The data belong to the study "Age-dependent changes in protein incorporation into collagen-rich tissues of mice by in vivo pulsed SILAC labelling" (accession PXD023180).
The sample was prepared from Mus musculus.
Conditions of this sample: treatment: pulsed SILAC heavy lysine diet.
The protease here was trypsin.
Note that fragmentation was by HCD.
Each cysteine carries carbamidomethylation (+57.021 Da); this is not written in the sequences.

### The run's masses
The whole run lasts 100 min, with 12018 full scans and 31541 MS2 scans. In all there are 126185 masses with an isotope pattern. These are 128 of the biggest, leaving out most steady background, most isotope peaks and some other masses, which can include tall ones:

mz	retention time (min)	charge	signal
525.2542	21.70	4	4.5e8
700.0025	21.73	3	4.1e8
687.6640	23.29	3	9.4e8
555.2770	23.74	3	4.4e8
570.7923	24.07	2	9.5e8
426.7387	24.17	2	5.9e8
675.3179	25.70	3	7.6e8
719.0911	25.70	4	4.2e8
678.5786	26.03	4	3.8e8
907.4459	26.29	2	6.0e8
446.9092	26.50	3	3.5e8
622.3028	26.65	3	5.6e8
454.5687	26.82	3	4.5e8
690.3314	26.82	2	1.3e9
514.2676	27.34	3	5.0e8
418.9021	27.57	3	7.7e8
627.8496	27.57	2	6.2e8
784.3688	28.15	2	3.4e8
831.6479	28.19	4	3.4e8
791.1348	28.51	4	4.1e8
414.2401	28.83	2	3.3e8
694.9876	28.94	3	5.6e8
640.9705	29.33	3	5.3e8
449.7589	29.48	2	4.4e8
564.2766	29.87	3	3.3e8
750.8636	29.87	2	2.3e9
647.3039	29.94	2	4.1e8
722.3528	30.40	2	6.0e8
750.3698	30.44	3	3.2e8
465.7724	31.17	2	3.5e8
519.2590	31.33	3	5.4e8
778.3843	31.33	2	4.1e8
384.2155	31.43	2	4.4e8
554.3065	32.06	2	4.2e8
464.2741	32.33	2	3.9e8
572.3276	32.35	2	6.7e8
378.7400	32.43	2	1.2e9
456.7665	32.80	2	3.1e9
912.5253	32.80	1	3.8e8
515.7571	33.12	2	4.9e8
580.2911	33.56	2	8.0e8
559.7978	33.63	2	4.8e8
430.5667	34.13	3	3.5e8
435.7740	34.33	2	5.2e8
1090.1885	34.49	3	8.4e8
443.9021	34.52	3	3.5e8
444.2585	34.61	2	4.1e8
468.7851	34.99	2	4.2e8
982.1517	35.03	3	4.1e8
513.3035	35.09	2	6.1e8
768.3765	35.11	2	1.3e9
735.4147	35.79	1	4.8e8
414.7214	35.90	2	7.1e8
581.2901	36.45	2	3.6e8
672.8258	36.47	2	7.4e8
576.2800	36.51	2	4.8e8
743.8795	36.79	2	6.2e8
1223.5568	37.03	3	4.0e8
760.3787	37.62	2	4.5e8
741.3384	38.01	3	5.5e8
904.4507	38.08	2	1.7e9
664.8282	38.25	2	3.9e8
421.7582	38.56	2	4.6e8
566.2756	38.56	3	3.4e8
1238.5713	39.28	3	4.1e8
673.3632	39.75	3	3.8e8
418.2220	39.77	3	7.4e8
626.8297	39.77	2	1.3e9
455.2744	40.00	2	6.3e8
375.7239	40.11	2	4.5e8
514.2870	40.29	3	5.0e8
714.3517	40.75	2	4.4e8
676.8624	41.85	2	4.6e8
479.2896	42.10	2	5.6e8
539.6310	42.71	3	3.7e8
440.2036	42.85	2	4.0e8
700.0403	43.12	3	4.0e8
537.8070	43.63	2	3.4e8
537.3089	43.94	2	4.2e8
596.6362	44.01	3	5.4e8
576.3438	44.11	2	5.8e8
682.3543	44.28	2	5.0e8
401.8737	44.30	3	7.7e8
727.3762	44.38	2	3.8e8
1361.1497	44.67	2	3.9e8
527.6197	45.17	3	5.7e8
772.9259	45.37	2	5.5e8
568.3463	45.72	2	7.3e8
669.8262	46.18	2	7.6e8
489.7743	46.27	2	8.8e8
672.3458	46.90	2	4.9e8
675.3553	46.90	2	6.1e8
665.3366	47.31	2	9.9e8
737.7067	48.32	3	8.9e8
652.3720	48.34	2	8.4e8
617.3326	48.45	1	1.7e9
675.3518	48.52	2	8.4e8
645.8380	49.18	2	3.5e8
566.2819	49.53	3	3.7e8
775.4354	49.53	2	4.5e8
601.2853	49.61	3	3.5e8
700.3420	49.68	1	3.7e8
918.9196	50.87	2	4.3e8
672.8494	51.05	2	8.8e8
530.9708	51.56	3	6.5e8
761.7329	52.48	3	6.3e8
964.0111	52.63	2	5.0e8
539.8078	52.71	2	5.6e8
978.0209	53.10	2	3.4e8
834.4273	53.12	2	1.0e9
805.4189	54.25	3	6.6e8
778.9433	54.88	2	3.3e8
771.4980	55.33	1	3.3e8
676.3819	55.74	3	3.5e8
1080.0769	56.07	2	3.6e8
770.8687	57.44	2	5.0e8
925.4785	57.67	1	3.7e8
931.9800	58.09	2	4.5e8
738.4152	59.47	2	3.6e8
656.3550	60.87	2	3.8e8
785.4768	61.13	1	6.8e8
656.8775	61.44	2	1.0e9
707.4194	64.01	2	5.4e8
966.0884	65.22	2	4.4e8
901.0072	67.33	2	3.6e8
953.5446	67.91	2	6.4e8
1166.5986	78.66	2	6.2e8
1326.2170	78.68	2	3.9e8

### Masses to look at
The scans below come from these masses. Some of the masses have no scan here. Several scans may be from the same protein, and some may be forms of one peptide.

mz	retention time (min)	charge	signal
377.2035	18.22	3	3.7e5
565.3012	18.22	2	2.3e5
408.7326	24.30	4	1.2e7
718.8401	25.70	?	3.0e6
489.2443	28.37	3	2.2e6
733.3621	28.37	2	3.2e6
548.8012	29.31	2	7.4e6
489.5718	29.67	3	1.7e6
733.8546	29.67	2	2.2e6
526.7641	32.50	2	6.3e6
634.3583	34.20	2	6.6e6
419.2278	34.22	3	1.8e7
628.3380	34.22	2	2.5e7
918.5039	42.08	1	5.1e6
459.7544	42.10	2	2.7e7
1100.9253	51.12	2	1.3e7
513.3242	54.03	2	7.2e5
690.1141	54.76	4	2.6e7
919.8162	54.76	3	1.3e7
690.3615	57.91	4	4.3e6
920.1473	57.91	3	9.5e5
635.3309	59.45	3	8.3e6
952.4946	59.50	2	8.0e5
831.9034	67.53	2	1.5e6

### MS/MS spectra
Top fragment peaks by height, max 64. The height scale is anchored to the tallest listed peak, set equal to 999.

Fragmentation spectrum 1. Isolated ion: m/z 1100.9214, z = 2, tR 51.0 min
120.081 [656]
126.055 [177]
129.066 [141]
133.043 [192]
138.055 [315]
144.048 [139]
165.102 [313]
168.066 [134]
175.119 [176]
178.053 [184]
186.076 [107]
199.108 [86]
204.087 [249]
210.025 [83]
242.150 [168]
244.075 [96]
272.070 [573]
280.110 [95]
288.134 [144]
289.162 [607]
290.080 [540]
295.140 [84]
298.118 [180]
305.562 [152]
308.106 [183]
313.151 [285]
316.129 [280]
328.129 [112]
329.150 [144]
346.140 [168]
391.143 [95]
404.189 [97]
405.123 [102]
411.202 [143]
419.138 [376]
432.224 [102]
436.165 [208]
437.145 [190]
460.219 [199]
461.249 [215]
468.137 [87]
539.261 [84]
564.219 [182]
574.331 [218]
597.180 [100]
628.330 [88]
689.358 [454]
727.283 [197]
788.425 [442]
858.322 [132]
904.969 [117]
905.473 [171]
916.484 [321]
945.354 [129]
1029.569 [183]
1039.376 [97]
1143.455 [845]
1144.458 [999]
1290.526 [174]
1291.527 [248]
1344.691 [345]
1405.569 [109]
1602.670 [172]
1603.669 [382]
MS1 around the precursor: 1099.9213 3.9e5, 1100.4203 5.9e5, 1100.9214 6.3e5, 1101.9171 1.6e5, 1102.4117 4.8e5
Candidate peptides:
  ECFCPTN[Deamidated]FPTSMYCDNR picked at isotope +1 - 85%
  another sequence or form - 15%
Protein: Osteomodulin (Omd, O35103)
Identified fragments:
120.081 [656] <immonium F>
126.055 [177] <?>
129.066 [141] <?>
133.043 [192] <immonium C(cam)>
138.055 [315] <?>
144.048 [139] <?>
165.102 [313] <?>
168.066 [134] <?>
175.119 [176] <y(1)>
178.053 [184] <?>
186.076 [107] <?>
199.108 [86] <?>
204.087 [249] <?>
210.025 [83] <?>
242.150 [168] <?>
244.075 [96] <?>
272.070 [573] <b(2)-H2O>
280.110 [95] <?>
288.134 [144] <?>
289.162 [607] <y(2)>
290.080 [540] <b(2)>
295.140 [84] <?>
298.118 [180] <?>
305.562 [152] <?>
308.106 [183] <?>
313.151 [285] <?>
316.129 [280] <?>
328.129 [112] <?>
329.150 [144] <?>
346.140 [168] <?>
391.143 [95] <?>
404.189 [97] <y(3)>
405.123 [102] <?>
411.202 [143] <?>
419.138 [376] <b(3)-H2O>
432.224 [102] <?>
436.165 [208] <?>
437.145 [190] <b(3)>
460.219 [199] <?>
461.249 [215] <?>
468.137 [87] <internal CFC>
539.261 [84] <?>
564.219 [182] <y(4)>
574.331 [218] <?>
597.180 [100] <b(4)>
628.330 [88] <?>
689.358 [454] <?>
727.283 [197] <y(5)>
788.425 [442] <?>
858.322 [132] <y(6)>
904.969 [117] <?>
905.473 [171] <?>
916.484 [321] <?>
945.354 [129] <y(7)>
1029.569 [183] <?>
1039.376 [97] <?>
1143.455 [845] <y(9)>
1144.458 [999] <y(9) isotope>
1290.526 [174] <y(10)>
1291.527 [248] <y(10) isotope>
1344.691 [345] <?>
1405.569 [109] <?>
1602.670 [172] <?>
1603.669 [382] <?>

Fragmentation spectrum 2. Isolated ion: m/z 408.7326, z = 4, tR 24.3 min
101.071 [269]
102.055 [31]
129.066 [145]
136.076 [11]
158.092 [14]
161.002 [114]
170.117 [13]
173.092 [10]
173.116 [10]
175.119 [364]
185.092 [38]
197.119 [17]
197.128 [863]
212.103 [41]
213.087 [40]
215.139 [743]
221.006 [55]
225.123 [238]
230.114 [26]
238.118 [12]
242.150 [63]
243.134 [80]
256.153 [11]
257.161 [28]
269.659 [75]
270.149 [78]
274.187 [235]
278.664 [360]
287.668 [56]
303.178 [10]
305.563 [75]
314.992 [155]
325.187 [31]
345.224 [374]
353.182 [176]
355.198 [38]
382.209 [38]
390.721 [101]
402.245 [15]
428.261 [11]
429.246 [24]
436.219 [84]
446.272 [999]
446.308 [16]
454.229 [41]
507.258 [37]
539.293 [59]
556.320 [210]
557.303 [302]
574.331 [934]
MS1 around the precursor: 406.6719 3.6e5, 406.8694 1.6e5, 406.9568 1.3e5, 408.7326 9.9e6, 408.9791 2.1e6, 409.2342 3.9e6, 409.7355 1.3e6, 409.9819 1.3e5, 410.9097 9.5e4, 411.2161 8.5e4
Candidate peptides: no confident match

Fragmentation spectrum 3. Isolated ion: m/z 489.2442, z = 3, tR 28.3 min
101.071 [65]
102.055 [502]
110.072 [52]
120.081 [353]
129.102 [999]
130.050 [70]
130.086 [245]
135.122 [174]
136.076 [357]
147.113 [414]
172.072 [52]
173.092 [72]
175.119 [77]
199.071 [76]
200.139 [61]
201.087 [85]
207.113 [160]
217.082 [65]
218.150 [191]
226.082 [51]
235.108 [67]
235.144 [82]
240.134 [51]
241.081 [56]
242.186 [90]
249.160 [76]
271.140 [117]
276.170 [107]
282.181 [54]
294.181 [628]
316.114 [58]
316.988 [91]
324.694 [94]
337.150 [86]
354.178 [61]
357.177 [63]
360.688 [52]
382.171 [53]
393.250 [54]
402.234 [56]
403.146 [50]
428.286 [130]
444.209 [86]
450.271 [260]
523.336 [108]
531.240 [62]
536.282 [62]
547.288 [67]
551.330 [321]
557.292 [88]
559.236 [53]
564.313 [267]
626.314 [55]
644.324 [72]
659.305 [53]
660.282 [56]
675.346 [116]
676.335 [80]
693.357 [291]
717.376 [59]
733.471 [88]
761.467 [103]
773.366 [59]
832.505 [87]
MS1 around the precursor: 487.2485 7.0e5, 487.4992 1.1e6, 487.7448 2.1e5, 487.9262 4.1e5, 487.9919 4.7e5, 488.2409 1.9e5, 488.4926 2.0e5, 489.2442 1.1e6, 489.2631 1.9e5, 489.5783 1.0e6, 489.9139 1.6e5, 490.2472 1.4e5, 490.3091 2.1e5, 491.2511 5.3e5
Candidate peptides:
  IKAEDSEENGVFK - 99%
Protein: Integrin-binding sialoprotein (Ibsp, Q61711)
Identified fragments:
101.071 [65] <?>
102.055 [502] <immonium E>
110.072 [52] <?>
120.081 [353] <immonium F>
129.102 [999] <y(1)-H2O>
130.050 [70] <?>
130.086 [245] <y(1)-NH3>
135.122 [174] <?>
136.076 [357] <?>
147.113 [414] <y(1)>
172.072 [52] <?>
173.092 [72] <?>
175.119 [77] <?>
199.071 [76] <?>
200.139 [61] <?>
201.087 [85] <?>
207.113 [160] <?>
217.082 [65] <?>
218.150 [191] <?>
226.082 [51] <?>
235.108 [67] <?>
235.144 [82] <?>
240.134 [51] <?>
241.081 [56] <?>
242.186 [90] <b(2)>
249.160 [76] <?>
271.140 [117] <internal NGV>
276.170 [107] <y(2)-H2O>
282.181 [54] <?>
294.181 [628] <y(2)>
316.114 [58] <internal AED>
316.988 [91] <?>
324.694 [94] <?>
337.150 [86] <?>
354.178 [61] <?>
357.177 [63] <?>
360.688 [52] <?>
382.171 [53] <?>
393.250 [54] <y(3)>
402.234 [56] <?>
403.146 [50] <internal AEDS>
428.286 [130] <?>
444.209 [86] <internal KAED>
450.271 [260] <y(4)>
523.336 [108] <?>
531.240 [62] <?>
536.282 [62] <?>
547.288 [67] <y(5)-NH3>
551.330 [321] <?>
557.292 [88] <b(5)>
559.236 [53] <?>
564.313 [267] <y(5)>
626.314 [55] <b(6)-H2O>
644.324 [72] <b(6)>
659.305 [53] <?>
660.282 [56] <?>
675.346 [116] <y(6)-H2O>
676.335 [80] <y(6)-NH3>
693.357 [291] <y(6)>
717.376 [59] <?>
733.471 [88] <?>
761.467 [103] <?>
773.366 [59] <b(7)>
832.505 [87] <?>

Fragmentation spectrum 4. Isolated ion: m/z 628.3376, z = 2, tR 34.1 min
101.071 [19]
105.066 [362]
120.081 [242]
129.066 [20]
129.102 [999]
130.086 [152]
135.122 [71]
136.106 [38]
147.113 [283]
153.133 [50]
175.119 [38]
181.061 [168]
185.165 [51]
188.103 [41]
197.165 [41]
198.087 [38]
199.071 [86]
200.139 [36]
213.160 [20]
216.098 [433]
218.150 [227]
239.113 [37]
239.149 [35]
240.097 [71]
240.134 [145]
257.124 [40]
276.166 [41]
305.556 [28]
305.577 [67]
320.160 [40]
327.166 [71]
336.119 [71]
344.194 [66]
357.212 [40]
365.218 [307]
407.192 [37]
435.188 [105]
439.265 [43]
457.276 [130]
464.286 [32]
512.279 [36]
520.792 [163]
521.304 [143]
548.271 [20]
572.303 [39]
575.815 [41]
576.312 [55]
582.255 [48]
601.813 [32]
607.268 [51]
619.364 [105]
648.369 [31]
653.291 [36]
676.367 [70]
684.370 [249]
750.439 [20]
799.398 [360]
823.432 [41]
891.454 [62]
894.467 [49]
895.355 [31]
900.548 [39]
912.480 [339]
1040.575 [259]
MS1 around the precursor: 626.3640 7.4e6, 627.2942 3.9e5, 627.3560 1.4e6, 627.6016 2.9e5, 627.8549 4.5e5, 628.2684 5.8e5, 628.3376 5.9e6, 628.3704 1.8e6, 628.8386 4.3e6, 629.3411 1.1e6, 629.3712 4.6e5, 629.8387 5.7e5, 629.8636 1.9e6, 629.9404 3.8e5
Candidate peptides:
  SQKIDYGVFAK - 99%
Protein: Osteomodulin (Omd, O35103)
Identified fragments:
101.071 [19] <immonium Q>
105.066 [362] <?>
120.081 [242] <immonium F>
129.066 [20] <?>
129.102 [999] <y(1)-H2O>
130.086 [152] <y(1)-NH3>
135.122 [71] <?>
136.106 [38] <?>
147.113 [283] <y(1)>
153.133 [50] <?>
175.119 [38] <?>
181.061 [168] <?>
185.165 [51] <?>
188.103 [41] <a(2)>
197.165 [41] <?>
198.087 [38] <b(2)-H2O>
199.071 [86] <b(2)-NH3>
200.139 [36] <y(2)-H2O>
213.160 [20] <?>
216.098 [433] <b(2)>
218.150 [227] <y(2)>
239.113 [37] <?>
239.149 [35] <?>
240.097 [71] <?>
240.134 [145] <?>
257.124 [40] <?>
276.166 [41] <?>
305.556 [28] <?>
305.577 [67] <?>
320.160 [40] <internal YGV>
327.166 [71] <b(3)-NH3>
336.119 [71] <internal DYG>
344.194 [66] <b(3)>
357.212 [40] <internal KID>
365.218 [307] <y(3)>
407.192 [37] <?>
435.188 [105] <internal DYGV>
439.265 [43] <b(4)-H2O>
457.276 [130] <b(4)>
464.286 [32] <y(4)>
512.279 [36] <y(9)-NH3 2+>
520.792 [163] <y(9) 2+>
521.304 [143] <y(5)>
548.271 [20] <?>
572.303 [39] <b(5)>
575.815 [41] <y(10)-H2O 2+>
576.312 [55] <y(10)-NH3 2+>
582.255 [48] <?>
601.813 [32] <?>
607.268 [51] <?>
619.364 [105] <?>
648.369 [31] <?>
653.291 [36] <?>
676.367 [70] <?>
684.370 [249] <y(6)>
750.439 [20] <?>
799.398 [360] <y(7)>
823.432 [41] <?>
891.454 [62] <b(8)>
894.467 [49] <y(8)-H2O>
895.355 [31] <?>
900.548 [39] <?>
912.480 [339] <y(8)>
1040.575 [259] <y(9)>

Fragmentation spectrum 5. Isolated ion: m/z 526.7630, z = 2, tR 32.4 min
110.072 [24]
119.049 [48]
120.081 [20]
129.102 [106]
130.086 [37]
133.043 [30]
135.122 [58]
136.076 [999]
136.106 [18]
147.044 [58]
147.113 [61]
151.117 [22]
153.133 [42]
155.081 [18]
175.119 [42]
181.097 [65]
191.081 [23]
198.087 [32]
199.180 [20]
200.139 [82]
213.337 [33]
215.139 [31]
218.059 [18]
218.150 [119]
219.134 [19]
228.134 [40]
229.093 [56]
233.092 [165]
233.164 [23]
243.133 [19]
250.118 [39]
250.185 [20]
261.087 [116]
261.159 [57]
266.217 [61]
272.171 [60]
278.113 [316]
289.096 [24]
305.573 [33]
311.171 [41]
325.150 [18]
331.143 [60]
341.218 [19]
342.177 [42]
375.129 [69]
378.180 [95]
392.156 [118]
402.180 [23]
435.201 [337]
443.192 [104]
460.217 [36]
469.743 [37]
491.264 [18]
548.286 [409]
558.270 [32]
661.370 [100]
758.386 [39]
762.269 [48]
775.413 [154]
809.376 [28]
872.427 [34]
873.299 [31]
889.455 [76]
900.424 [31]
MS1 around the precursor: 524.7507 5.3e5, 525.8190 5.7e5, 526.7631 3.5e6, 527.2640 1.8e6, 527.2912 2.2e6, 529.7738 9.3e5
Candidate peptides:
  YNNILGCAK - 99%
Protein: Osteomodulin (Omd, O35103)
Identified fragments:
110.072 [24] <?>
119.049 [48] <?>
120.081 [20] <?>
129.102 [106] <y(1)-H2O>
130.086 [37] <y(1)-NH3>
133.043 [30] <immonium C(cam)>
135.122 [58] <?>
136.076 [999] <immonium Y>
136.106 [18] <?>
147.044 [58] <?>
147.113 [61] <y(1)>
151.117 [22] <?>
153.133 [42] <?>
155.081 [18] <?>
175.119 [42] <?>
181.097 [65] <?>
191.081 [23] <?>
198.087 [32] <?>
199.180 [20] <?>
200.139 [82] <y(2)-H2O>
213.337 [33] <?>
215.139 [31] <?>
218.059 [18] <internal GC>
218.150 [119] <y(2)>
219.134 [19] <?>
228.134 [40] <internal NI>
229.093 [56] <internal NN>
233.092 [165] <?>
233.164 [23] <?>
243.133 [19] <?>
250.118 [39] <a(2)>
250.185 [20] <?>
261.087 [116] <b(2)-NH3>
261.159 [57] <?>
266.217 [61] <?>
272.171 [60] <?>
278.113 [316] <b(2)>
289.096 [24] <internal GCA>
305.573 [33] <?>
311.171 [41] <?>
325.150 [18] <?>
331.143 [60] <internal LGC>
341.218 [19] <internal NIL>
342.177 [42] <internal NNI>
375.129 [69] <b(3)-NH3>
378.180 [95] <y(3)>
392.156 [118] <b(3)>
402.180 [23] <internal LGCA>
435.201 [337] <y(4)>
443.192 [104] <?>
460.217 [36] <?>
469.743 [37] <?>
491.264 [18] <?>
548.286 [409] <y(5)>
558.270 [32] <?>
661.370 [100] <y(6)>
758.386 [39] <y(7)-NH3>
762.269 [48] <?>
775.413 [154] <y(7)>
809.376 [28] <?>
872.427 [34] <y(8)-NH3>
873.299 [31] <?>
889.455 [76] <y(8)>
900.424 [31] <?>

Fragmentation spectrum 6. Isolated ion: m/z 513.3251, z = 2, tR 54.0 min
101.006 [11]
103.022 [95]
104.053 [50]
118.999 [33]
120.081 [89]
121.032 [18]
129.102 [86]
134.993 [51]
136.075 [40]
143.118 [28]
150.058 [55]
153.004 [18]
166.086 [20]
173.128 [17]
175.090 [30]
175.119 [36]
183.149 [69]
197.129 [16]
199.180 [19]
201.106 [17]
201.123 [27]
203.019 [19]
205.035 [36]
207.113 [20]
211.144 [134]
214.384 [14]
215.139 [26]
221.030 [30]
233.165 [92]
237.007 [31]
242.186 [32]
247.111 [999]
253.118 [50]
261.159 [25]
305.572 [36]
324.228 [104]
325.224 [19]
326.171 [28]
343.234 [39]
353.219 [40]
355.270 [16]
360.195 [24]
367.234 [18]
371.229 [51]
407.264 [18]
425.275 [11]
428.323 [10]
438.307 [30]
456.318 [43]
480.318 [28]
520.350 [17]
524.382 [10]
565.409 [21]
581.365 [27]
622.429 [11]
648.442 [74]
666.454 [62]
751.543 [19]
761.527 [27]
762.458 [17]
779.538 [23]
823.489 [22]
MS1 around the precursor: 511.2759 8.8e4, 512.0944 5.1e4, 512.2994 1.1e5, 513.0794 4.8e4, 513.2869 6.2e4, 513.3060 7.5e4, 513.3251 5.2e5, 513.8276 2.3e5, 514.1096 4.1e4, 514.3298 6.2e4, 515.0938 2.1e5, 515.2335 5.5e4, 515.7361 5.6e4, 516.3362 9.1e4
Candidate peptides:
  LKTIPIIPM - 99%
Protein: Osteomodulin (Omd, O35103)
Identified fragments:
101.006 [11] <?>
103.022 [95] <?>
104.053 [50] <immonium M>
118.999 [33] <?>
120.081 [89] <?>
121.032 [18] <?>
129.102 [86] <?>
134.993 [51] <?>
136.075 [40] <?>
143.118 [28] <?>
150.058 [55] <y(1)>
153.004 [18] <?>
166.086 [20] <?>
173.128 [17] <?>
175.090 [30] <?>
175.119 [36] <?>
183.149 [69] <internal IP-CO>
197.129 [16] <internal TI-H2O>
199.180 [19] <?>
201.106 [17] <?>
201.123 [27] <?>
203.019 [19] <?>
205.035 [36] <?>
207.113 [20] <?>
211.144 [134] <internal IP>
214.384 [14] <?>
215.139 [26] <internal TI>
221.030 [30] <?>
233.165 [92] <?>
237.007 [31] <?>
242.186 [32] <b(2)>
247.111 [999] <y(2)>
253.118 [50] <?>
261.159 [25] <?>
305.572 [36] <?>
324.228 [104] <internal IPI>
325.224 [19] <b(3)-H2O>
326.171 [28] <?>
343.234 [39] <b(3)>
353.219 [40] <?>
355.270 [16] <?>
360.195 [24] <y(3)>
367.234 [18] <?>
371.229 [51] <?>
407.264 [18] <?>
425.275 [11] <internal TIPI>
428.323 [10] <a(4)>
438.307 [30] <b(4)-H2O>
456.318 [43] <b(4)>
480.318 [28] <?>
520.350 [17] <?>
524.382 [10] <?>
565.409 [21] <?>
581.365 [27] <?>
622.429 [11] <?>
648.442 [74] <b(6)-H2O>
666.454 [62] <b(6)>
751.543 [19] <a(7)>
761.527 [27] <b(7)-H2O>
762.458 [17] <?>
779.538 [23] <b(7)>
823.489 [22] <?>

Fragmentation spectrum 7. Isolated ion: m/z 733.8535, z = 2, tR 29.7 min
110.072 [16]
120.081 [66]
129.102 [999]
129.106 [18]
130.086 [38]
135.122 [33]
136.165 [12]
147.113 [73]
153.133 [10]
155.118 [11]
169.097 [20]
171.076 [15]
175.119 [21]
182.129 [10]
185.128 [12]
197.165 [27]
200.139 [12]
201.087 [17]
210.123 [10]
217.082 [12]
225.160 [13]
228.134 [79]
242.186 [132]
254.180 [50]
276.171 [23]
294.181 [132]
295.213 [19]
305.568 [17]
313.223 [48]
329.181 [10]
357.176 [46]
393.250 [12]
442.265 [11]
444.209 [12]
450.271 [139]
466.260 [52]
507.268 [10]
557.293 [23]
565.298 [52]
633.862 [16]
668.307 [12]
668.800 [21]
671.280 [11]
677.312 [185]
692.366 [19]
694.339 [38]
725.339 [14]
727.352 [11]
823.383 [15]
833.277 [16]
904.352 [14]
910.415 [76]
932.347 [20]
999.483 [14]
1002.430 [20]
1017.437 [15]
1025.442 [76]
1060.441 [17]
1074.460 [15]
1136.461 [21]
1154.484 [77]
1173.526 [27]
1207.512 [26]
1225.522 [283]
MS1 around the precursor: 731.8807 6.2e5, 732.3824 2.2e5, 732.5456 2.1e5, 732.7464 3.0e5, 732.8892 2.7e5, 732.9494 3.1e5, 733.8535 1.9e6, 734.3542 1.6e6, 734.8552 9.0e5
Compared with scan 3, the neutral mass is about 0.98 Da heavier. Shared peaks include scan 3's b(2), b(5), y(1), y(2), y(3) and y(4). Moved by the same mass: scan 3's y(5) to 565.298, y(6) to 694.339.
Candidate peptides:
  IKAEDSEEN[Deamidated]GVFK - 99%
Protein: Integrin-binding sialoprotein (Ibsp, Q61711)
Identified fragments:
110.072 [16] <?>
120.081 [66] <immonium F>
129.102 [999] <y(1)-H2O>
129.106 [18] <?>
130.086 [38] <y(1)-NH3>
135.122 [33] <?>
136.165 [12] <?>
147.113 [73] <y(1)>
153.133 [10] <?>
155.118 [11] <?>
169.097 [20] <?>
171.076 [15] <?>
175.119 [21] <?>
182.129 [10] <?>
185.128 [12] <?>
197.165 [27] <?>
200.139 [12] <internal KA>
201.087 [17] <internal AE>
210.123 [10] <?>
217.082 [12] <internal SE>
225.160 [13] <b(2)-NH3>
228.134 [79] <?>
242.186 [132] <b(2)>
254.180 [50] <?>
276.171 [23] <y(2)-H2O>
294.181 [132] <y(2)>
295.213 [19] <b(3)-H2O>
305.568 [17] <?>
313.223 [48] <b(3)>
329.181 [10] <internal KAE>
357.176 [46] <?>
393.250 [12] <y(3)>
442.265 [11] <b(4)>
444.209 [12] <internal KAED>
450.271 [139] <y(4)>
466.260 [52] <?>
507.268 [10] <?>
557.293 [23] <b(5)>
565.298 [52] <y(5)>
633.862 [16] <?>
668.307 [12] <y(12)-H2O 2+>
668.800 [21] <y(12)-NH3 2+>
671.280 [11] <?>
677.312 [185] <y(12) 2+>
692.366 [19] <?>
694.339 [38] <y(6)>
725.339 [14] <parent-NH3 2+>
727.352 [11] <?>
823.383 [15] <y(7)>
833.277 [16] <?>
904.352 [14] <?>
910.415 [76] <y(8)>
932.347 [20] <?>
999.483 [14] <?>
1002.430 [20] <?>
1017.437 [15] <b(9)>
1025.442 [76] <y(9)>
1060.441 [17] <?>
1074.460 [15] <b(10)>
1136.461 [21] <?>
1154.484 [77] <y(10)>
1173.526 [27] <b(11)>
1207.512 [26] <y(11)-H2O>
1225.522 [283] <y(11)>

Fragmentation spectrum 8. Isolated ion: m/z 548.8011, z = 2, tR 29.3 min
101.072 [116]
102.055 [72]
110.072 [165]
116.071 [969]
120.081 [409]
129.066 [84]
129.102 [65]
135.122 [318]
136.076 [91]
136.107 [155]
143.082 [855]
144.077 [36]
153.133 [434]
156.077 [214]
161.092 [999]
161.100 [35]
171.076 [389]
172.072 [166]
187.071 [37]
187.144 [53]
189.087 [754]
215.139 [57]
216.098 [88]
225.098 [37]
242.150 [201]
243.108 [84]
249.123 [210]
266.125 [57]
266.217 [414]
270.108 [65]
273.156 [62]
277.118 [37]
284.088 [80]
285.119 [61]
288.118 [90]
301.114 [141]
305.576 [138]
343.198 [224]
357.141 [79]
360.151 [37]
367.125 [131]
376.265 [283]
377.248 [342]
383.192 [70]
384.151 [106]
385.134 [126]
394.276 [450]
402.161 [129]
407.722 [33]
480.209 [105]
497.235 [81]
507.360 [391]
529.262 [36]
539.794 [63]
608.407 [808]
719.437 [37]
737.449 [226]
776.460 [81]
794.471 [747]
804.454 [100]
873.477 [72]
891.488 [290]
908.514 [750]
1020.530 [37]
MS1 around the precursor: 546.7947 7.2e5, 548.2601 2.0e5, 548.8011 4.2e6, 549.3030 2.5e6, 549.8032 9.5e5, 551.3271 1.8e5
Candidate peptides:
  STNGETIQLK[Label:13C(6)] - 99%
Protein: Osteomodulin (Omd, O35103)
Identified fragments:
101.072 [116] <immonium Q>
102.055 [72] <immonium E>
110.072 [165] <?>
116.071 [969] <?>
120.081 [409] <?>
129.066 [84] <?>
129.102 [65] <?>
135.122 [318] <y(1)-H2O>
136.076 [91] <?>
136.107 [155] <y(1)-NH3>
143.082 [855] <?>
144.077 [36] <internal NG-CO>
153.133 [434] <y(1)>
156.077 [214] <?>
161.092 [999] <a(2)>
161.100 [35] <?>
171.076 [389] <b(2)-H2O>
172.072 [166] <internal NG>
187.071 [37] <internal GE>
187.144 [53] <internal TI-CO>
189.087 [754] <b(2)>
215.139 [57] <internal TI>
216.098 [88] <internal TN>
225.098 [37] <?>
242.150 [201] <internal IQ>
243.108 [84] <?>
249.123 [210] <?>
266.125 [57] <?>
266.217 [414] <y(2)>
270.108 [65] <internal GET-H2O>
273.156 [62] <?>
277.118 [37] <?>
284.088 [80] <?>
285.119 [61] <b(3)-H2O>
288.118 [90] <internal GET>
301.114 [141] <internal NGE>
305.576 [138] <?>
343.198 [224] <internal TIQ>
357.141 [79] <?>
360.151 [37] <b(4)>
367.125 [131] <?>
376.265 [283] <y(3)-H2O>
377.248 [342] <y(3)-NH3>
383.192 [70] <?>
384.151 [106] <?>
385.134 [126] <?>
394.276 [450] <y(3)>
402.161 [129] <internal TNGE>
407.722 [33] <?>
480.209 [105] <?>
497.235 [81] <?>
507.360 [391] <y(4)>
529.262 [36] <?>
539.794 [63] <parent-H2O 2+>
608.407 [808] <y(5)>
719.437 [37] <y(6)-H2O>
737.449 [226] <y(6)>
776.460 [81] <y(7)-H2O>
794.471 [747] <y(7)>
804.454 [100] <?>
873.477 [72] <?>
891.488 [290] <y(8)-NH3>
908.514 [750] <y(8)>
1020.530 [37] <?>

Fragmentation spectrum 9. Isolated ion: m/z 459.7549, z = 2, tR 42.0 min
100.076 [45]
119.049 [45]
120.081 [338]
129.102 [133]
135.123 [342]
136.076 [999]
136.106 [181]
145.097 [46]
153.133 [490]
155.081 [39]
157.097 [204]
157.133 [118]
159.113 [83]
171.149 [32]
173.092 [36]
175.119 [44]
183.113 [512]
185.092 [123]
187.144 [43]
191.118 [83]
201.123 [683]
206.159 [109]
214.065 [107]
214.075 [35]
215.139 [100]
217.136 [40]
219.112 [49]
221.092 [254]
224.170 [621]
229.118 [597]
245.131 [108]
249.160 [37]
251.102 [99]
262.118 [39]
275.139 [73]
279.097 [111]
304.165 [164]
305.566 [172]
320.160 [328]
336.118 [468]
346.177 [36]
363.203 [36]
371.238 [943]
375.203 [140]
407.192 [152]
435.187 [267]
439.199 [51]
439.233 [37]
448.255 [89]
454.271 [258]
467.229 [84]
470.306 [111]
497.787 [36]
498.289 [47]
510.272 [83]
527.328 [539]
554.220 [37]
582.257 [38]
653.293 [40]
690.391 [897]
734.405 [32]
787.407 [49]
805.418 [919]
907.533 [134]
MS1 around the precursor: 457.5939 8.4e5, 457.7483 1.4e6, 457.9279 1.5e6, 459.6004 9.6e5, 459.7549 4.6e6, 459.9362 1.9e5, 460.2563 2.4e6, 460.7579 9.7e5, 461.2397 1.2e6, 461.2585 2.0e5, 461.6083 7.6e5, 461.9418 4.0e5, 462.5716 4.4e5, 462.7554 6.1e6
Candidate peptides:
  IDYGVFAK[Label:13C(6)] - 99%
Protein: Osteomodulin (Omd, O35103)
Identified fragments:
100.076 [45] <?>
119.049 [45] <?>
120.081 [338] <immonium F>
129.102 [133] <internal GV-CO>
135.123 [342] <y(1)-H2O>
136.076 [999] <immonium Y>
136.106 [181] <y(1)-NH3>
145.097 [46] <?>
153.133 [490] <y(1)>
155.081 [39] <?>
157.097 [204] <internal GV>
157.133 [118] <?>
159.113 [83] <?>
171.149 [32] <?>
173.092 [36] <?>
175.119 [44] <?>
183.113 [512] <?>
185.092 [123] <?>
187.144 [43] <?>
191.118 [83] <internal FA-CO>
201.123 [683] <a(2)>
206.159 [109] <y(2)-H2O>
214.065 [107] <?>
214.075 [35] <?>
215.139 [100] <?>
217.136 [40] <?>
219.112 [49] <internal FA>
221.092 [254] <internal YG>
224.170 [621] <y(2)>
229.118 [597] <b(2)>
245.131 [108] <?>
249.160 [37] <?>
251.102 [99] <internal DY-CO>
262.118 [39] <?>
275.139 [73] <?>
279.097 [111] <internal DY>
304.165 [164] <internal GVF>
305.566 [172] <?>
320.160 [328] <internal YGV>
336.118 [468] <internal DYG>
346.177 [36] <?>
363.203 [36] <?>
371.238 [943] <y(3)>
375.203 [140] <internal GVFA>
407.192 [152] <?>
435.187 [267] <internal DYGV>
439.199 [51] <?>
439.233 [37] <?>
448.255 [89] <?>
454.271 [258] <?>
467.229 [84] <internal YGVF>
470.306 [111] <y(4)>
497.787 [36] <?>
498.289 [47] <?>
510.272 [83] <?>
527.328 [539] <y(5)>
554.220 [37] <?>
582.257 [38] <?>
653.293 [40] <?>
690.391 [897] <y(6)>
734.405 [32] <?>
787.407 [49] <y(7)-H2O>
805.418 [919] <y(7)>
907.533 [134] <?>

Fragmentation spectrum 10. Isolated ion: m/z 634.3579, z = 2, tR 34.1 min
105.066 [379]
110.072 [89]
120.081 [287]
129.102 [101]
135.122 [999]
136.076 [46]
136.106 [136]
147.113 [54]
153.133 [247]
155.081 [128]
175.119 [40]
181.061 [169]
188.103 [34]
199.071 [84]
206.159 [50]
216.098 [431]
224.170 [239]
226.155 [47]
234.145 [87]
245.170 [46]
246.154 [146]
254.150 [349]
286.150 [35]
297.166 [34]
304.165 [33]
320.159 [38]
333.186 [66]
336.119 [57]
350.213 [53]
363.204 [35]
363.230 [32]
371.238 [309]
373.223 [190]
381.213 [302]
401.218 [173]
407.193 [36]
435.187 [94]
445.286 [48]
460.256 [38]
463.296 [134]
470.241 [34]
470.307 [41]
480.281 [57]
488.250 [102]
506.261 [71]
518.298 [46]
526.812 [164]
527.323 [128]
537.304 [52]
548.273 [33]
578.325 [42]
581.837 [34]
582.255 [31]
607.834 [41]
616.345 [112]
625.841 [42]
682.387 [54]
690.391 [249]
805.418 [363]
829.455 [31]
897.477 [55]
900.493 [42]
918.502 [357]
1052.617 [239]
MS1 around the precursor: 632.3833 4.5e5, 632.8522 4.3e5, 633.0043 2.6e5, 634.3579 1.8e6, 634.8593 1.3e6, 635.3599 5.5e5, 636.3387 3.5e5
Relative to scan 4, this peptide measures about 12.04 Da heavier. Recurring here: that scan's b(2). Moved by the same mass, divided by the ion's charge: scan 4's y(9) to 1052.617, y(9) 2+ to 526.812.
Candidate peptides:
  SQK[Label:13C(6)]IDYGVFAK[Label:13C(6)] - 99%
Protein: Osteomodulin (Omd, O35103)
Identified fragments:
105.066 [379] <?>
110.072 [89] <?>
120.081 [287] <immonium F>
129.102 [101] <?>
135.122 [999] <y(1)-H2O>
136.076 [46] <immonium Y>
136.106 [136] <y(1)-NH3>
147.113 [54] <?>
153.133 [247] <y(1)>
155.081 [128] <?>
175.119 [40] <?>
181.061 [169] <?>
188.103 [34] <a(2)>
199.071 [84] <b(2)-NH3>
206.159 [50] <y(2)-H2O>
216.098 [431] <b(2)>
224.170 [239] <y(2)>
226.155 [47] <?>
234.145 [87] <?>
245.170 [46] <?>
246.154 [146] <?>
254.150 [349] <?>
286.150 [35] <?>
297.166 [34] <?>
304.165 [33] <internal GVF>
320.159 [38] <internal YGV>
333.186 [66] <b(3)-NH3>
336.119 [57] <internal DYG>
350.213 [53] <b(3)>
363.204 [35] <?>
363.230 [32] <internal K[Label:13C(6)]ID>
371.238 [309] <y(3)>
373.223 [190] <?>
381.213 [302] <?>
401.218 [173] <?>
407.193 [36] <?>
435.187 [94] <internal DYGV>
445.286 [48] <b(4)-H2O>
460.256 [38] <?>
463.296 [134] <b(4)>
470.241 [34] <?>
470.307 [41] <y(4)>
480.281 [57] <?>
488.250 [102] <?>
506.261 [71] <?>
518.298 [46] <y(9)-NH3 2+>
526.812 [164] <y(9) 2+>
527.323 [128] <y(5)>
537.304 [52] <?>
548.273 [33] <?>
578.325 [42] <b(5)>
581.837 [34] <y(10)-H2O 2+>
582.255 [31] <?>
607.834 [41] <?>
616.345 [112] <?>
625.841 [42] <parent-NH3 2+>
682.387 [54] <?>
690.391 [249] <y(6)>
805.418 [363] <y(7)>
829.455 [31] <?>
897.477 [55] <b(8)>
900.493 [42] <y(8)-H2O>
918.502 [357] <y(8)>
1052.617 [239] <y(9)>

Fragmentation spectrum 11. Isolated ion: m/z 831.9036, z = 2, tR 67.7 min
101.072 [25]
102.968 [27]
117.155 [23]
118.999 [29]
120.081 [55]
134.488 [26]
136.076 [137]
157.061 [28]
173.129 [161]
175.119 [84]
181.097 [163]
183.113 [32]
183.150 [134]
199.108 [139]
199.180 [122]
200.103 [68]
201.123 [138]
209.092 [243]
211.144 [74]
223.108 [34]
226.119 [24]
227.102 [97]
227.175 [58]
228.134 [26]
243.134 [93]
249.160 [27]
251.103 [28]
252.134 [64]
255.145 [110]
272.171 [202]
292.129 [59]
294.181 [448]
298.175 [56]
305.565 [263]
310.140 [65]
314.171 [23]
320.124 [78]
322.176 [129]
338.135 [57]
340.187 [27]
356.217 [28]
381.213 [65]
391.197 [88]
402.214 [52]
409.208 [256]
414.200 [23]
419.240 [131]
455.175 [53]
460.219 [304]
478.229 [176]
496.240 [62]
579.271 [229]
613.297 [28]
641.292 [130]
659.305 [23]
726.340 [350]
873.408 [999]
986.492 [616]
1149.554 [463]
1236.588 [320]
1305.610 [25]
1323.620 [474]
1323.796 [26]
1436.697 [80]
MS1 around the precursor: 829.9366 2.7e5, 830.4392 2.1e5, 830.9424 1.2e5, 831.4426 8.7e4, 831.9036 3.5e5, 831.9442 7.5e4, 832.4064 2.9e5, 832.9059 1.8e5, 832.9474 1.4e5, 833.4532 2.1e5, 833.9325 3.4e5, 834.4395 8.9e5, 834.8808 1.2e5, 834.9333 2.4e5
Candidate peptides:
  EPISSYIFFCFPR - 99%
Protein: Osteomodulin (Omd, O35103)
Identified fragments:
101.072 [25] <?>
102.968 [27] <?>
117.155 [23] <?>
118.999 [29] <?>
120.081 [55] <immonium F>
134.488 [26] <?>
136.076 [137] <immonium Y>
157.061 [28] <?>
173.129 [161] <internal IS-CO>
175.119 [84] <y(1)>
181.097 [163] <?>
183.113 [32] <internal IS-H2O>
183.150 [134] <internal PI-CO>
199.108 [139] <a(2)>
199.180 [122] <?>
200.103 [68] <?>
201.123 [138] <internal IS>
209.092 [243] <b(2)-H2O>
211.144 [74] <internal PI>
223.108 [34] <internal SY-CO>
226.119 [24] <?>
227.102 [97] <b(2)>
227.175 [58] <?>
228.134 [26] <?>
243.134 [93] <?>
249.160 [27] <?>
251.103 [28] <internal SY>
252.134 [64] <?>
255.145 [110] <y(2)-NH3>
272.171 [202] <y(2)>
292.129 [59] <?>
294.181 [448] <?>
298.175 [56] <internal PIS>
305.565 [263] <?>
310.140 [65] <?>
314.171 [23] <?>
320.124 [78] <internal SSY-H2O>
322.176 [129] <b(3)-H2O>
338.135 [57] <internal SSY>
340.187 [27] <b(3)>
356.217 [28] <?>
381.213 [65] <?>
391.197 [88] <?>
402.214 [52] <y(3)-NH3>
409.208 [256] <b(4)-H2O>
414.200 [23] <?>
419.240 [131] <y(3)>
455.175 [53] <internal FFC>
460.219 [304] <?>
478.229 [176] <?>
496.240 [62] <b(5)-H2O>
579.271 [229] <y(4)>
613.297 [28] <?>
641.292 [130] <?>
659.305 [23] <b(6)-H2O>
726.340 [350] <y(5)>
873.408 [999] <y(6)>
986.492 [616] <y(7)>
1149.554 [463] <y(8)>
1236.588 [320] <y(9)>
1305.610 [25] <y(10)-H2O>
1323.620 [474] <y(10)>
1323.796 [26] <?>
1436.697 [80] <y(11)>

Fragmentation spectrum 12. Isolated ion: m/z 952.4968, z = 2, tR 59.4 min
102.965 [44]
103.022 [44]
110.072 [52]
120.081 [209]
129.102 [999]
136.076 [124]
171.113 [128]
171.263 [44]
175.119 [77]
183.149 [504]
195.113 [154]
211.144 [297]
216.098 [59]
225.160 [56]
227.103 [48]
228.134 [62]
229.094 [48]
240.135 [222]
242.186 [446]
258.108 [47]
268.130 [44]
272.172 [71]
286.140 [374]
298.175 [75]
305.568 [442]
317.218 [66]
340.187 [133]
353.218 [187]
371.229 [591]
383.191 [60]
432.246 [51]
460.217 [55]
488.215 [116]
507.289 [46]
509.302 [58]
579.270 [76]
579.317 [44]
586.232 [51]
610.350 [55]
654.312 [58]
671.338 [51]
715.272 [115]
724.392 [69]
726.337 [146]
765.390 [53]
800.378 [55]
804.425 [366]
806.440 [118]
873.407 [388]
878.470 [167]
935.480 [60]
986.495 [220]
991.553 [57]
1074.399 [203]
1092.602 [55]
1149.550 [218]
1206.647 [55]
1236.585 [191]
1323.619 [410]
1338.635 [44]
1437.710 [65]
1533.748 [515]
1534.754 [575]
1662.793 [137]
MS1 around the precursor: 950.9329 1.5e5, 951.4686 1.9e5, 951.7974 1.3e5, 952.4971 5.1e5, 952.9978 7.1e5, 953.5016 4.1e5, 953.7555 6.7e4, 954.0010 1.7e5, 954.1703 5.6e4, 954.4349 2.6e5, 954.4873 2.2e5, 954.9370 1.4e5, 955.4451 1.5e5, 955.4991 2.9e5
Against scan 11, this peptide measures about 241.19 Da heavier. Shared peaks include that scan's y(2), y(4), y(5), y(6), y(7), y(8), y(9) and y(10).
Candidate peptides:
  LKEPISSYIFFCFPR - 99%
Protein: Osteomodulin (Omd, O35103)
Identified fragments:
102.965 [44] <?>
103.022 [44] <?>
110.072 [52] <?>
120.081 [209] <immonium F>
129.102 [999] <?>
136.076 [124] <immonium Y>
171.113 [128] <?>
171.263 [44] <?>
175.119 [77] <y(1)>
183.149 [504] <?>
195.113 [154] <?>
211.144 [297] <?>
216.098 [59] <?>
225.160 [56] <b(2)-NH3>
227.103 [48] <?>
228.134 [62] <?>
229.094 [48] <?>
240.135 [222] <?>
242.186 [446] <b(2)>
258.108 [47] <?>
268.130 [44] <?>
272.172 [71] <y(2)>
286.140 [374] <?>
298.175 [75] <internal PIS>
305.568 [442] <?>
317.218 [66] <?>
340.187 [133] <internal EPI>
353.218 [187] <b(3)-H2O>
371.229 [591] <b(3)>
383.191 [60] <?>
432.246 [51] <?>
460.217 [55] <?>
488.215 [116] <?>
507.289 [46] <b(9)-H2O 2+>
509.302 [58] <?>
579.270 [76] <y(4)>
579.317 [44] <?>
586.232 [51] <?>
610.350 [55] <?>
654.312 [58] <?>
671.338 [51] <?>
715.272 [115] <?>
724.392 [69] <?>
726.337 [146] <y(5)>
765.390 [53] <?>
800.378 [55] <?>
804.425 [366] <?>
806.440 [118] <?>
873.407 [388] <y(6)>
878.470 [167] <?>
935.480 [60] <?>
986.495 [220] <y(7)>
991.553 [57] <?>
1074.399 [203] <?>
1092.602 [55] <?>
1149.550 [218] <y(8)>
1206.647 [55] <?>
1236.585 [191] <y(9)>
1323.619 [410] <y(10)>
1338.635 [44] <?>
1437.710 [65] <?>
1533.748 [515] <y(12)>
1534.754 [575] <y(12) isotope>
1662.793 [137] <y(13)>

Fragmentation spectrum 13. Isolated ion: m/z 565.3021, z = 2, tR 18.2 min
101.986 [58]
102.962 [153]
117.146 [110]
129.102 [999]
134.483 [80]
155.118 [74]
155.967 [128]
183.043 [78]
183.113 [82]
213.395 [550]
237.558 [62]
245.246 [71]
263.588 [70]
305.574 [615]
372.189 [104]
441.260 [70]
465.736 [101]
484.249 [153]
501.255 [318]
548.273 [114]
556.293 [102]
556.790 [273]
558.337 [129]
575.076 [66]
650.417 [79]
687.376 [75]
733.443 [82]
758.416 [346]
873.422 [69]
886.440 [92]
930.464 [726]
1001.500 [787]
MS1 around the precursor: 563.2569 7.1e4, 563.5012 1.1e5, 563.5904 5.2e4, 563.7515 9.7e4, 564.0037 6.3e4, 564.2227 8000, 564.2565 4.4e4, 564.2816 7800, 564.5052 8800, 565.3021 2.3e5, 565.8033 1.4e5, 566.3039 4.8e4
Candidate peptides:
  KAGDAESRAPK - 99%
Protein: Integrin-binding sialoprotein (Ibsp, Q61711)
Identified fragments:
101.986 [58] <?>
102.962 [153] <?>
117.146 [110] <?>
129.102 [999] <y(1)-H2O>
134.483 [80] <?>
155.118 [74] <?>
155.967 [128] <?>
183.043 [78] <?>
183.113 [82] <b(2)-NH3>
213.395 [550] <?>
237.558 [62] <?>
245.246 [71] <?>
263.588 [70] <?>
305.574 [615] <?>
372.189 [104] <b(4)>
441.260 [70] <?>
465.736 [101] <y(9) 2+>
484.249 [153] <?>
501.255 [318] <y(10) 2+>
548.273 [114] <?>
556.293 [102] <parent-H2O 2+>
556.790 [273] <parent-NH3 2+>
558.337 [129] <y(5)>
575.076 [66] <?>
650.417 [79] <?>
687.376 [75] <y(6)>
733.443 [82] <?>
758.416 [346] <y(7)>
873.422 [69] <?>
886.440 [92] <b(9)>
930.464 [726] <y(9)>
1001.500 [787] <y(10)>

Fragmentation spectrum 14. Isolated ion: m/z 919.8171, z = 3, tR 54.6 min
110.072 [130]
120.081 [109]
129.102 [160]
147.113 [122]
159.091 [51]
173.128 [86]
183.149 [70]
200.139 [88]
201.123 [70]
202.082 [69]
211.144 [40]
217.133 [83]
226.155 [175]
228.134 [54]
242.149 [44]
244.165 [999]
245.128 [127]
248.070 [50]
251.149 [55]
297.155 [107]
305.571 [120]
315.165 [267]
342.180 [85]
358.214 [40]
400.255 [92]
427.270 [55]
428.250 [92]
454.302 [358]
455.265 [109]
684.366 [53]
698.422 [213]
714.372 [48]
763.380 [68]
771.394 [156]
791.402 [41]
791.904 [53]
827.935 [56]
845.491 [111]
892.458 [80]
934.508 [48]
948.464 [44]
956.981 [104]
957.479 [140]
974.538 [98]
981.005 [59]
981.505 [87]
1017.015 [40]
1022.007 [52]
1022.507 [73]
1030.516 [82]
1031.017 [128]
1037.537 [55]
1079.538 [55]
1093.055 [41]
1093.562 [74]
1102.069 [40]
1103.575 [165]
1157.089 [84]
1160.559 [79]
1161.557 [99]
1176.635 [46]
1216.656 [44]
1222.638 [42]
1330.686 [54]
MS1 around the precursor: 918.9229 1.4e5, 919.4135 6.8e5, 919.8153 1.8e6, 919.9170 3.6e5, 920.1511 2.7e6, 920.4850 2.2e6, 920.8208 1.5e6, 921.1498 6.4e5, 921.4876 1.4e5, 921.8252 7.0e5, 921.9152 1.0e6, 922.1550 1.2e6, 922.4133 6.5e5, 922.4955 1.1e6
Candidate peptides:
  LSNLQQLHLEHNNLEEFPFPLPK - 99%
Protein: Osteomodulin (Omd, O35103)
Identified fragments:
110.072 [130] <immonium H>
120.081 [109] <immonium F>
129.102 [160] <y(1)-H2O>
147.113 [122] <y(1)>
159.091 [51] <?>
173.128 [86] <a(2)>
183.149 [70] <internal PL-CO>
200.139 [88] <internal NL-CO>
201.123 [70] <b(2)>
202.082 [69] <internal SN>
211.144 [40] <internal PL>
217.133 [83] <internal FP-CO>
226.155 [175] <y(2)-H2O>
228.134 [54] <internal NL>
242.149 [44] <internal LQ>
244.165 [999] <y(2)>
245.128 [127] <internal FP>
248.070 [50] <?>
251.149 [55] <internal LH>
297.155 [107] <b(3)-H2O>
305.571 [120] <?>
315.165 [267] <b(3)>
342.180 [85] <internal NNL>
358.214 [40] <internal FPL>
400.255 [92] <a(4)>
427.270 [55] <?>
428.250 [92] <b(4)>
454.302 [358] <y(4)>
455.265 [109] <internal PFPL>
684.366 [53] <b(6)>
698.422 [213] <y(6)>
714.372 [48] <b(12) 2+>
763.380 [68] <?>
771.394 [156] <b(13) 2+>
791.402 [41] <y(13) 2+>
791.904 [53] <y(13) 2+ isotope>
827.935 [56] <b(14) 2+>
845.491 [111] <y(7)>
892.458 [80] <b(15) 2+>
934.508 [48] <b(8)>
948.464 [44] <b(16)-NH3 2+>
956.981 [104] <b(16) 2+>
957.479 [140] <b(16) 2+ isotope>
974.538 [98] <y(8)>
981.005 [59] <y(16) 2+>
981.505 [87] <y(16) 2+ isotope>
1017.015 [40] <?>
1022.007 [52] <b(17)-NH3 2+>
1022.507 [73] <b(17)-NH3 2+ isotope>
1030.516 [82] <b(17) 2+>
1031.017 [128] <b(17) 2+ isotope>
1037.537 [55] <y(17) 2+>
1079.538 [55] <?>
1093.055 [41] <y(18)-NH3 2+>
1093.562 [74] <y(18)-NH3 2+ isotope>
1102.069 [40] <?>
1103.575 [165] <y(9)>
1157.089 [84] <y(19)-NH3 2+>
1160.559 [79] <?>
1161.557 [99] <?>
1176.635 [46] <b(10)>
1216.656 [44] <y(10)>
1222.638 [42] <?>
1330.686 [54] <?>

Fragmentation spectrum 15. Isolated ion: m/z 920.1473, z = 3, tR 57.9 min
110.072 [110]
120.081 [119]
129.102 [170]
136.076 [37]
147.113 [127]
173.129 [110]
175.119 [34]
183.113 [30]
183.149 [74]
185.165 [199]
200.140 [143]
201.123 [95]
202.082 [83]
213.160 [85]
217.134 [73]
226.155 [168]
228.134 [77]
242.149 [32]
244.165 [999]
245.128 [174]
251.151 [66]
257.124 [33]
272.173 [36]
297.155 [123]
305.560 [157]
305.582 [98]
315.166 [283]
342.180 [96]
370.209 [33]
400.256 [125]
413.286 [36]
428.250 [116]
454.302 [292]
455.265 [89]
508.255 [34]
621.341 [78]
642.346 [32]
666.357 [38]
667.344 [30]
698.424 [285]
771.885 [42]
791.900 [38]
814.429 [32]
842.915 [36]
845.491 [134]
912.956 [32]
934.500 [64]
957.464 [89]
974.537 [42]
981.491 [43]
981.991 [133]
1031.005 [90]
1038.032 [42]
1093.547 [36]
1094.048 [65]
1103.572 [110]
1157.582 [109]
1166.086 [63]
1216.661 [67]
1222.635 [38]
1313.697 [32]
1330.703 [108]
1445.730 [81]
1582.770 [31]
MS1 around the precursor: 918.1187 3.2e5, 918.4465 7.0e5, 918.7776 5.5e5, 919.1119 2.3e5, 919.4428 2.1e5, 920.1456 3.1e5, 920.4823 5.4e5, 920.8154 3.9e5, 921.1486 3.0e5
Relative to scan 14, the neutral mass is about 0.99 Da heavier. Shared peaks include that scan's y(1), y(2), y(4), y(6), y(7), y(8), y(9) and y(10). Moved by the same mass, divided by the ion's charge: scan 14's b(13) 2+ to 771.885, b(16) 2+ to 957.464, b(17) 2+ to 1031.005, y(13) 2+ to 791.900, y(16) 2+ to 981.491.
Candidate peptides:
  LSNLQQLHLEHN[Deamidated]NLEEFPFPLPK - 95%
  LSNLQQLHLEHNN[Deamidated]LEEFPFPLPK - 5%
The doubt is over which residue is modified.
Protein: Osteomodulin (Omd, O35103)
Identified fragments for the leading candidate:
110.072 [110] <immonium H>
120.081 [119] <immonium F>
129.102 [170] <y(1)-H2O>
136.076 [37] <?>
147.113 [127] <y(1)>
173.129 [110] <a(2)>
175.119 [34] <?>
183.113 [30] <b(2)-H2O>
183.149 [74] <?>
185.165 [199] <?>
200.140 [143] <internal NL-CO>
201.123 [95] <b(2)>
202.082 [83] <internal SN>
213.160 [85] <?>
217.134 [73] <internal FP-CO>
226.155 [168] <y(2)-H2O>
228.134 [77] <internal NL>
242.149 [32] <internal LQ>
244.165 [999] <y(2)>
245.128 [174] <internal FP>
251.151 [66] <internal LH>
257.124 [33] <internal QQ>
272.173 [36] <?>
297.155 [123] <b(3)-H2O>
305.560 [157] <?>
305.582 [98] <?>
315.166 [283] <b(3)>
342.180 [96] <internal PFP>
370.209 [33] <internal LQQ>
400.256 [125] <a(4)>
413.286 [36] <?>
428.250 [116] <b(4)>
454.302 [292] <y(4)>
455.265 [89] <internal PFPL>
508.255 [34] <?>
621.341 [78] <?>
642.346 [32] <?>
666.357 [38] <b(6)-H2O>
667.344 [30] <b(6)-NH3>
698.424 [285] <y(6)>
771.885 [42] <b(13) 2+>
791.900 [38] <y(13) 2+>
814.429 [32] <?>
842.915 [36] <?>
845.491 [134] <y(7)>
912.956 [32] <y(15) 2+>
934.500 [64] <?>
957.464 [89] <b(16) 2+>
974.537 [42] <y(8)>
981.491 [43] <y(16) 2+>
981.991 [133] <?>
1031.005 [90] <b(17) 2+>
1038.032 [42] <y(17) 2+>
1093.547 [36] <y(18)-NH3 2+>
1094.048 [65] <y(18)-NH3 2+ isotope>
1103.572 [110] <y(9)>
1157.582 [109] <y(19)-NH3 2+>
1166.086 [63] <y(19) 2+>
1216.661 [67] <y(10)>
1222.635 [38] <y(20) 2+>
1313.697 [32] <b(11)>
1330.703 [108] <y(11)>
1445.730 [81] <y(12)>
1582.770 [31] <?>

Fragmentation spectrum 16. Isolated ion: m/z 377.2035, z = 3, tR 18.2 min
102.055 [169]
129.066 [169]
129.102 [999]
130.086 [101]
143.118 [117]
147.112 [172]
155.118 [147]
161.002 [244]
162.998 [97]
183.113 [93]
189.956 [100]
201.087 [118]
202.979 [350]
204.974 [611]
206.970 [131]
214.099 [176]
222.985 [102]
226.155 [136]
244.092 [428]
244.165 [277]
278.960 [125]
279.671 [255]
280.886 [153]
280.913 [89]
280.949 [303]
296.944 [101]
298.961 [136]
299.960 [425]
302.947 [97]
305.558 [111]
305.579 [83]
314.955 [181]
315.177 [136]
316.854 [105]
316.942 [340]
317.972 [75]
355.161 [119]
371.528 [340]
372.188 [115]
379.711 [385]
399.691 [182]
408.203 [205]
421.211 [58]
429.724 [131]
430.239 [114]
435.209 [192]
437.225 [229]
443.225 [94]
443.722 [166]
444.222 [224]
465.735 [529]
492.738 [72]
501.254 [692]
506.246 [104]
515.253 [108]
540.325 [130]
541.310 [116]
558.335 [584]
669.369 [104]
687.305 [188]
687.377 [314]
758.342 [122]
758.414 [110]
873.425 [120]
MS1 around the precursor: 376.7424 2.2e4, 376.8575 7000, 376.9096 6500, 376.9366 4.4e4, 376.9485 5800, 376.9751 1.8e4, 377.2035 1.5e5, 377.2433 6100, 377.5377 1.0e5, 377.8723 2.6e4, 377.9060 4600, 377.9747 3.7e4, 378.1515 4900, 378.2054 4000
Same neutral mass as scan 13, at another charge and at about the same time. Shared peaks include that scan's b(4), y(5), y(6), y(7), y(9) 2+ and y(10) 2+.
Candidate peptides:
  KAGDAESRAPK - 99%
Protein: Integrin-binding sialoprotein (Ibsp, Q61711)
Identified fragments:
102.055 [169] <immonium E>
129.066 [169] <internal AG>
129.102 [999] <y(1)-H2O>
130.086 [101] <y(1)-NH3>
143.118 [117] <?>
147.112 [172] <y(1)>
155.118 [147] <?>
161.002 [244] <?>
162.998 [97] <?>
183.113 [93] <b(2)-NH3>
189.956 [100] <?>
201.087 [118] <internal AE>
202.979 [350] <?>
204.974 [611] <?>
206.970 [131] <?>
214.099 [176] <?>
222.985 [102] <?>
226.155 [136] <y(2)-H2O>
244.092 [428] <internal AGD>
244.165 [277] <y(2)>
278.960 [125] <?>
279.671 [255] <y(5) 2+>
280.886 [153] <?>
280.913 [89] <?>
280.949 [303] <?>
296.944 [101] <?>
298.961 [136] <?>
299.960 [425] <?>
302.947 [97] <?>
305.558 [111] <?>
305.579 [83] <?>
314.955 [181] <?>
315.177 [136] <internal SRA>
316.854 [105] <?>
316.942 [340] <?>
317.972 [75] <?>
355.161 [119] <b(4)-NH3>
371.528 [340] <parent-NH3 3+>
372.188 [115] <b(4)>
379.711 [385] <y(7) 2+>
399.691 [182] <b(8)-NH3 2+>
408.203 [205] <b(8) 2+>
421.211 [58] <?>
429.724 [131] <?>
430.239 [114] <?>
435.209 [192] <b(9)-NH3 2+>
437.225 [229] <y(8) 2+>
443.225 [94] <b(5)>
443.722 [166] <b(9) 2+>
444.222 [224] <internal AESR>
465.735 [529] <y(9) 2+>
492.738 [72] <y(10)-NH3 2+>
501.254 [692] <y(10) 2+>
506.246 [104] <?>
515.253 [108] <?>
540.325 [130] <y(5)-H2O>
541.310 [116] <y(5)-NH3>
558.335 [584] <y(5)>
669.369 [104] <y(6)-H2O>
687.305 [188] <?>
687.377 [314] <y(6)>
758.342 [122] <?>
758.414 [110] <y(7)>
873.425 [120] <?>

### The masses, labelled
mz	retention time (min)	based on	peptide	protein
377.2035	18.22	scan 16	KAGDAESRAPK	Ibsp
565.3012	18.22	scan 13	KAGDAESRAPK	Ibsp
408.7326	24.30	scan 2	unknown	-
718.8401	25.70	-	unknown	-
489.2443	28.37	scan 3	IKAEDSEENGVFK	Ibsp
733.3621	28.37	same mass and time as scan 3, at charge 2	IKAEDSEENGVFK	Ibsp
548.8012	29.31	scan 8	STNGETIQLK[Label:13C(6)]	Omd
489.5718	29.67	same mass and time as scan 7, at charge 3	IKAEDSEEN[Deamidated]GVFK	Ibsp
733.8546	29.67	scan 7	IKAEDSEEN[Deamidated]GVFK	Ibsp
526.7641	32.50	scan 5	YNNILGCAK	Omd
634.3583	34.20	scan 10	SQK[Label:13C(6)]IDYGVFAK[Label:13C(6)]	Omd
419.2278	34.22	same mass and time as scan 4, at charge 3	SQKIDYGVFAK	Omd
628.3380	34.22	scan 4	SQKIDYGVFAK	Omd
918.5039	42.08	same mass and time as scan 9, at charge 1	IDYGVFAK[Label:13C(6)]	Omd
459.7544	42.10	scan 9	IDYGVFAK[Label:13C(6)]	Omd
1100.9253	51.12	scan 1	ECFCPTN[Deamidated]FPTSMYCDNR picked at isotope +1	Omd
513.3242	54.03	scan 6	LKTIPIIPM	Omd
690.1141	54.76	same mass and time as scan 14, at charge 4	LSNLQQLHLEHNNLEEFPFPLPK	Omd
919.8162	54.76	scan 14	LSNLQQLHLEHNNLEEFPFPLPK	Omd
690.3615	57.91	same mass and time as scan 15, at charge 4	LSNLQQLHLEHN[Deamidated]NLEEFPFPLPK (site uncertain)	Omd
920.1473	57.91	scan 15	LSNLQQLHLEHN[Deamidated]NLEEFPFPLPK (site uncertain)	Omd
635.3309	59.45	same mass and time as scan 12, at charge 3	LKEPISSYIFFCFPR	Omd
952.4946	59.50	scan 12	LKEPISSYIFFCFPR	Omd
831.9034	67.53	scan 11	EPISSYIFFCFPR	Omd

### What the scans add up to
- Scans 1, 4, 5, 6, 8, 9, 10, 11, 12, 14 and 15: 9 peptides of Osteomodulin (Omd, O35103). These scans cover residues 56-81, 83-91, 129-162, 342-356 and 367-376 of its 423 residues.
- Scans 3, 7, 13 and 16: 2 peptides of Integrin-binding sialoprotein (Ibsp, Q61711). These scans cover residues 26-38 and 141-151 of its 324 residues.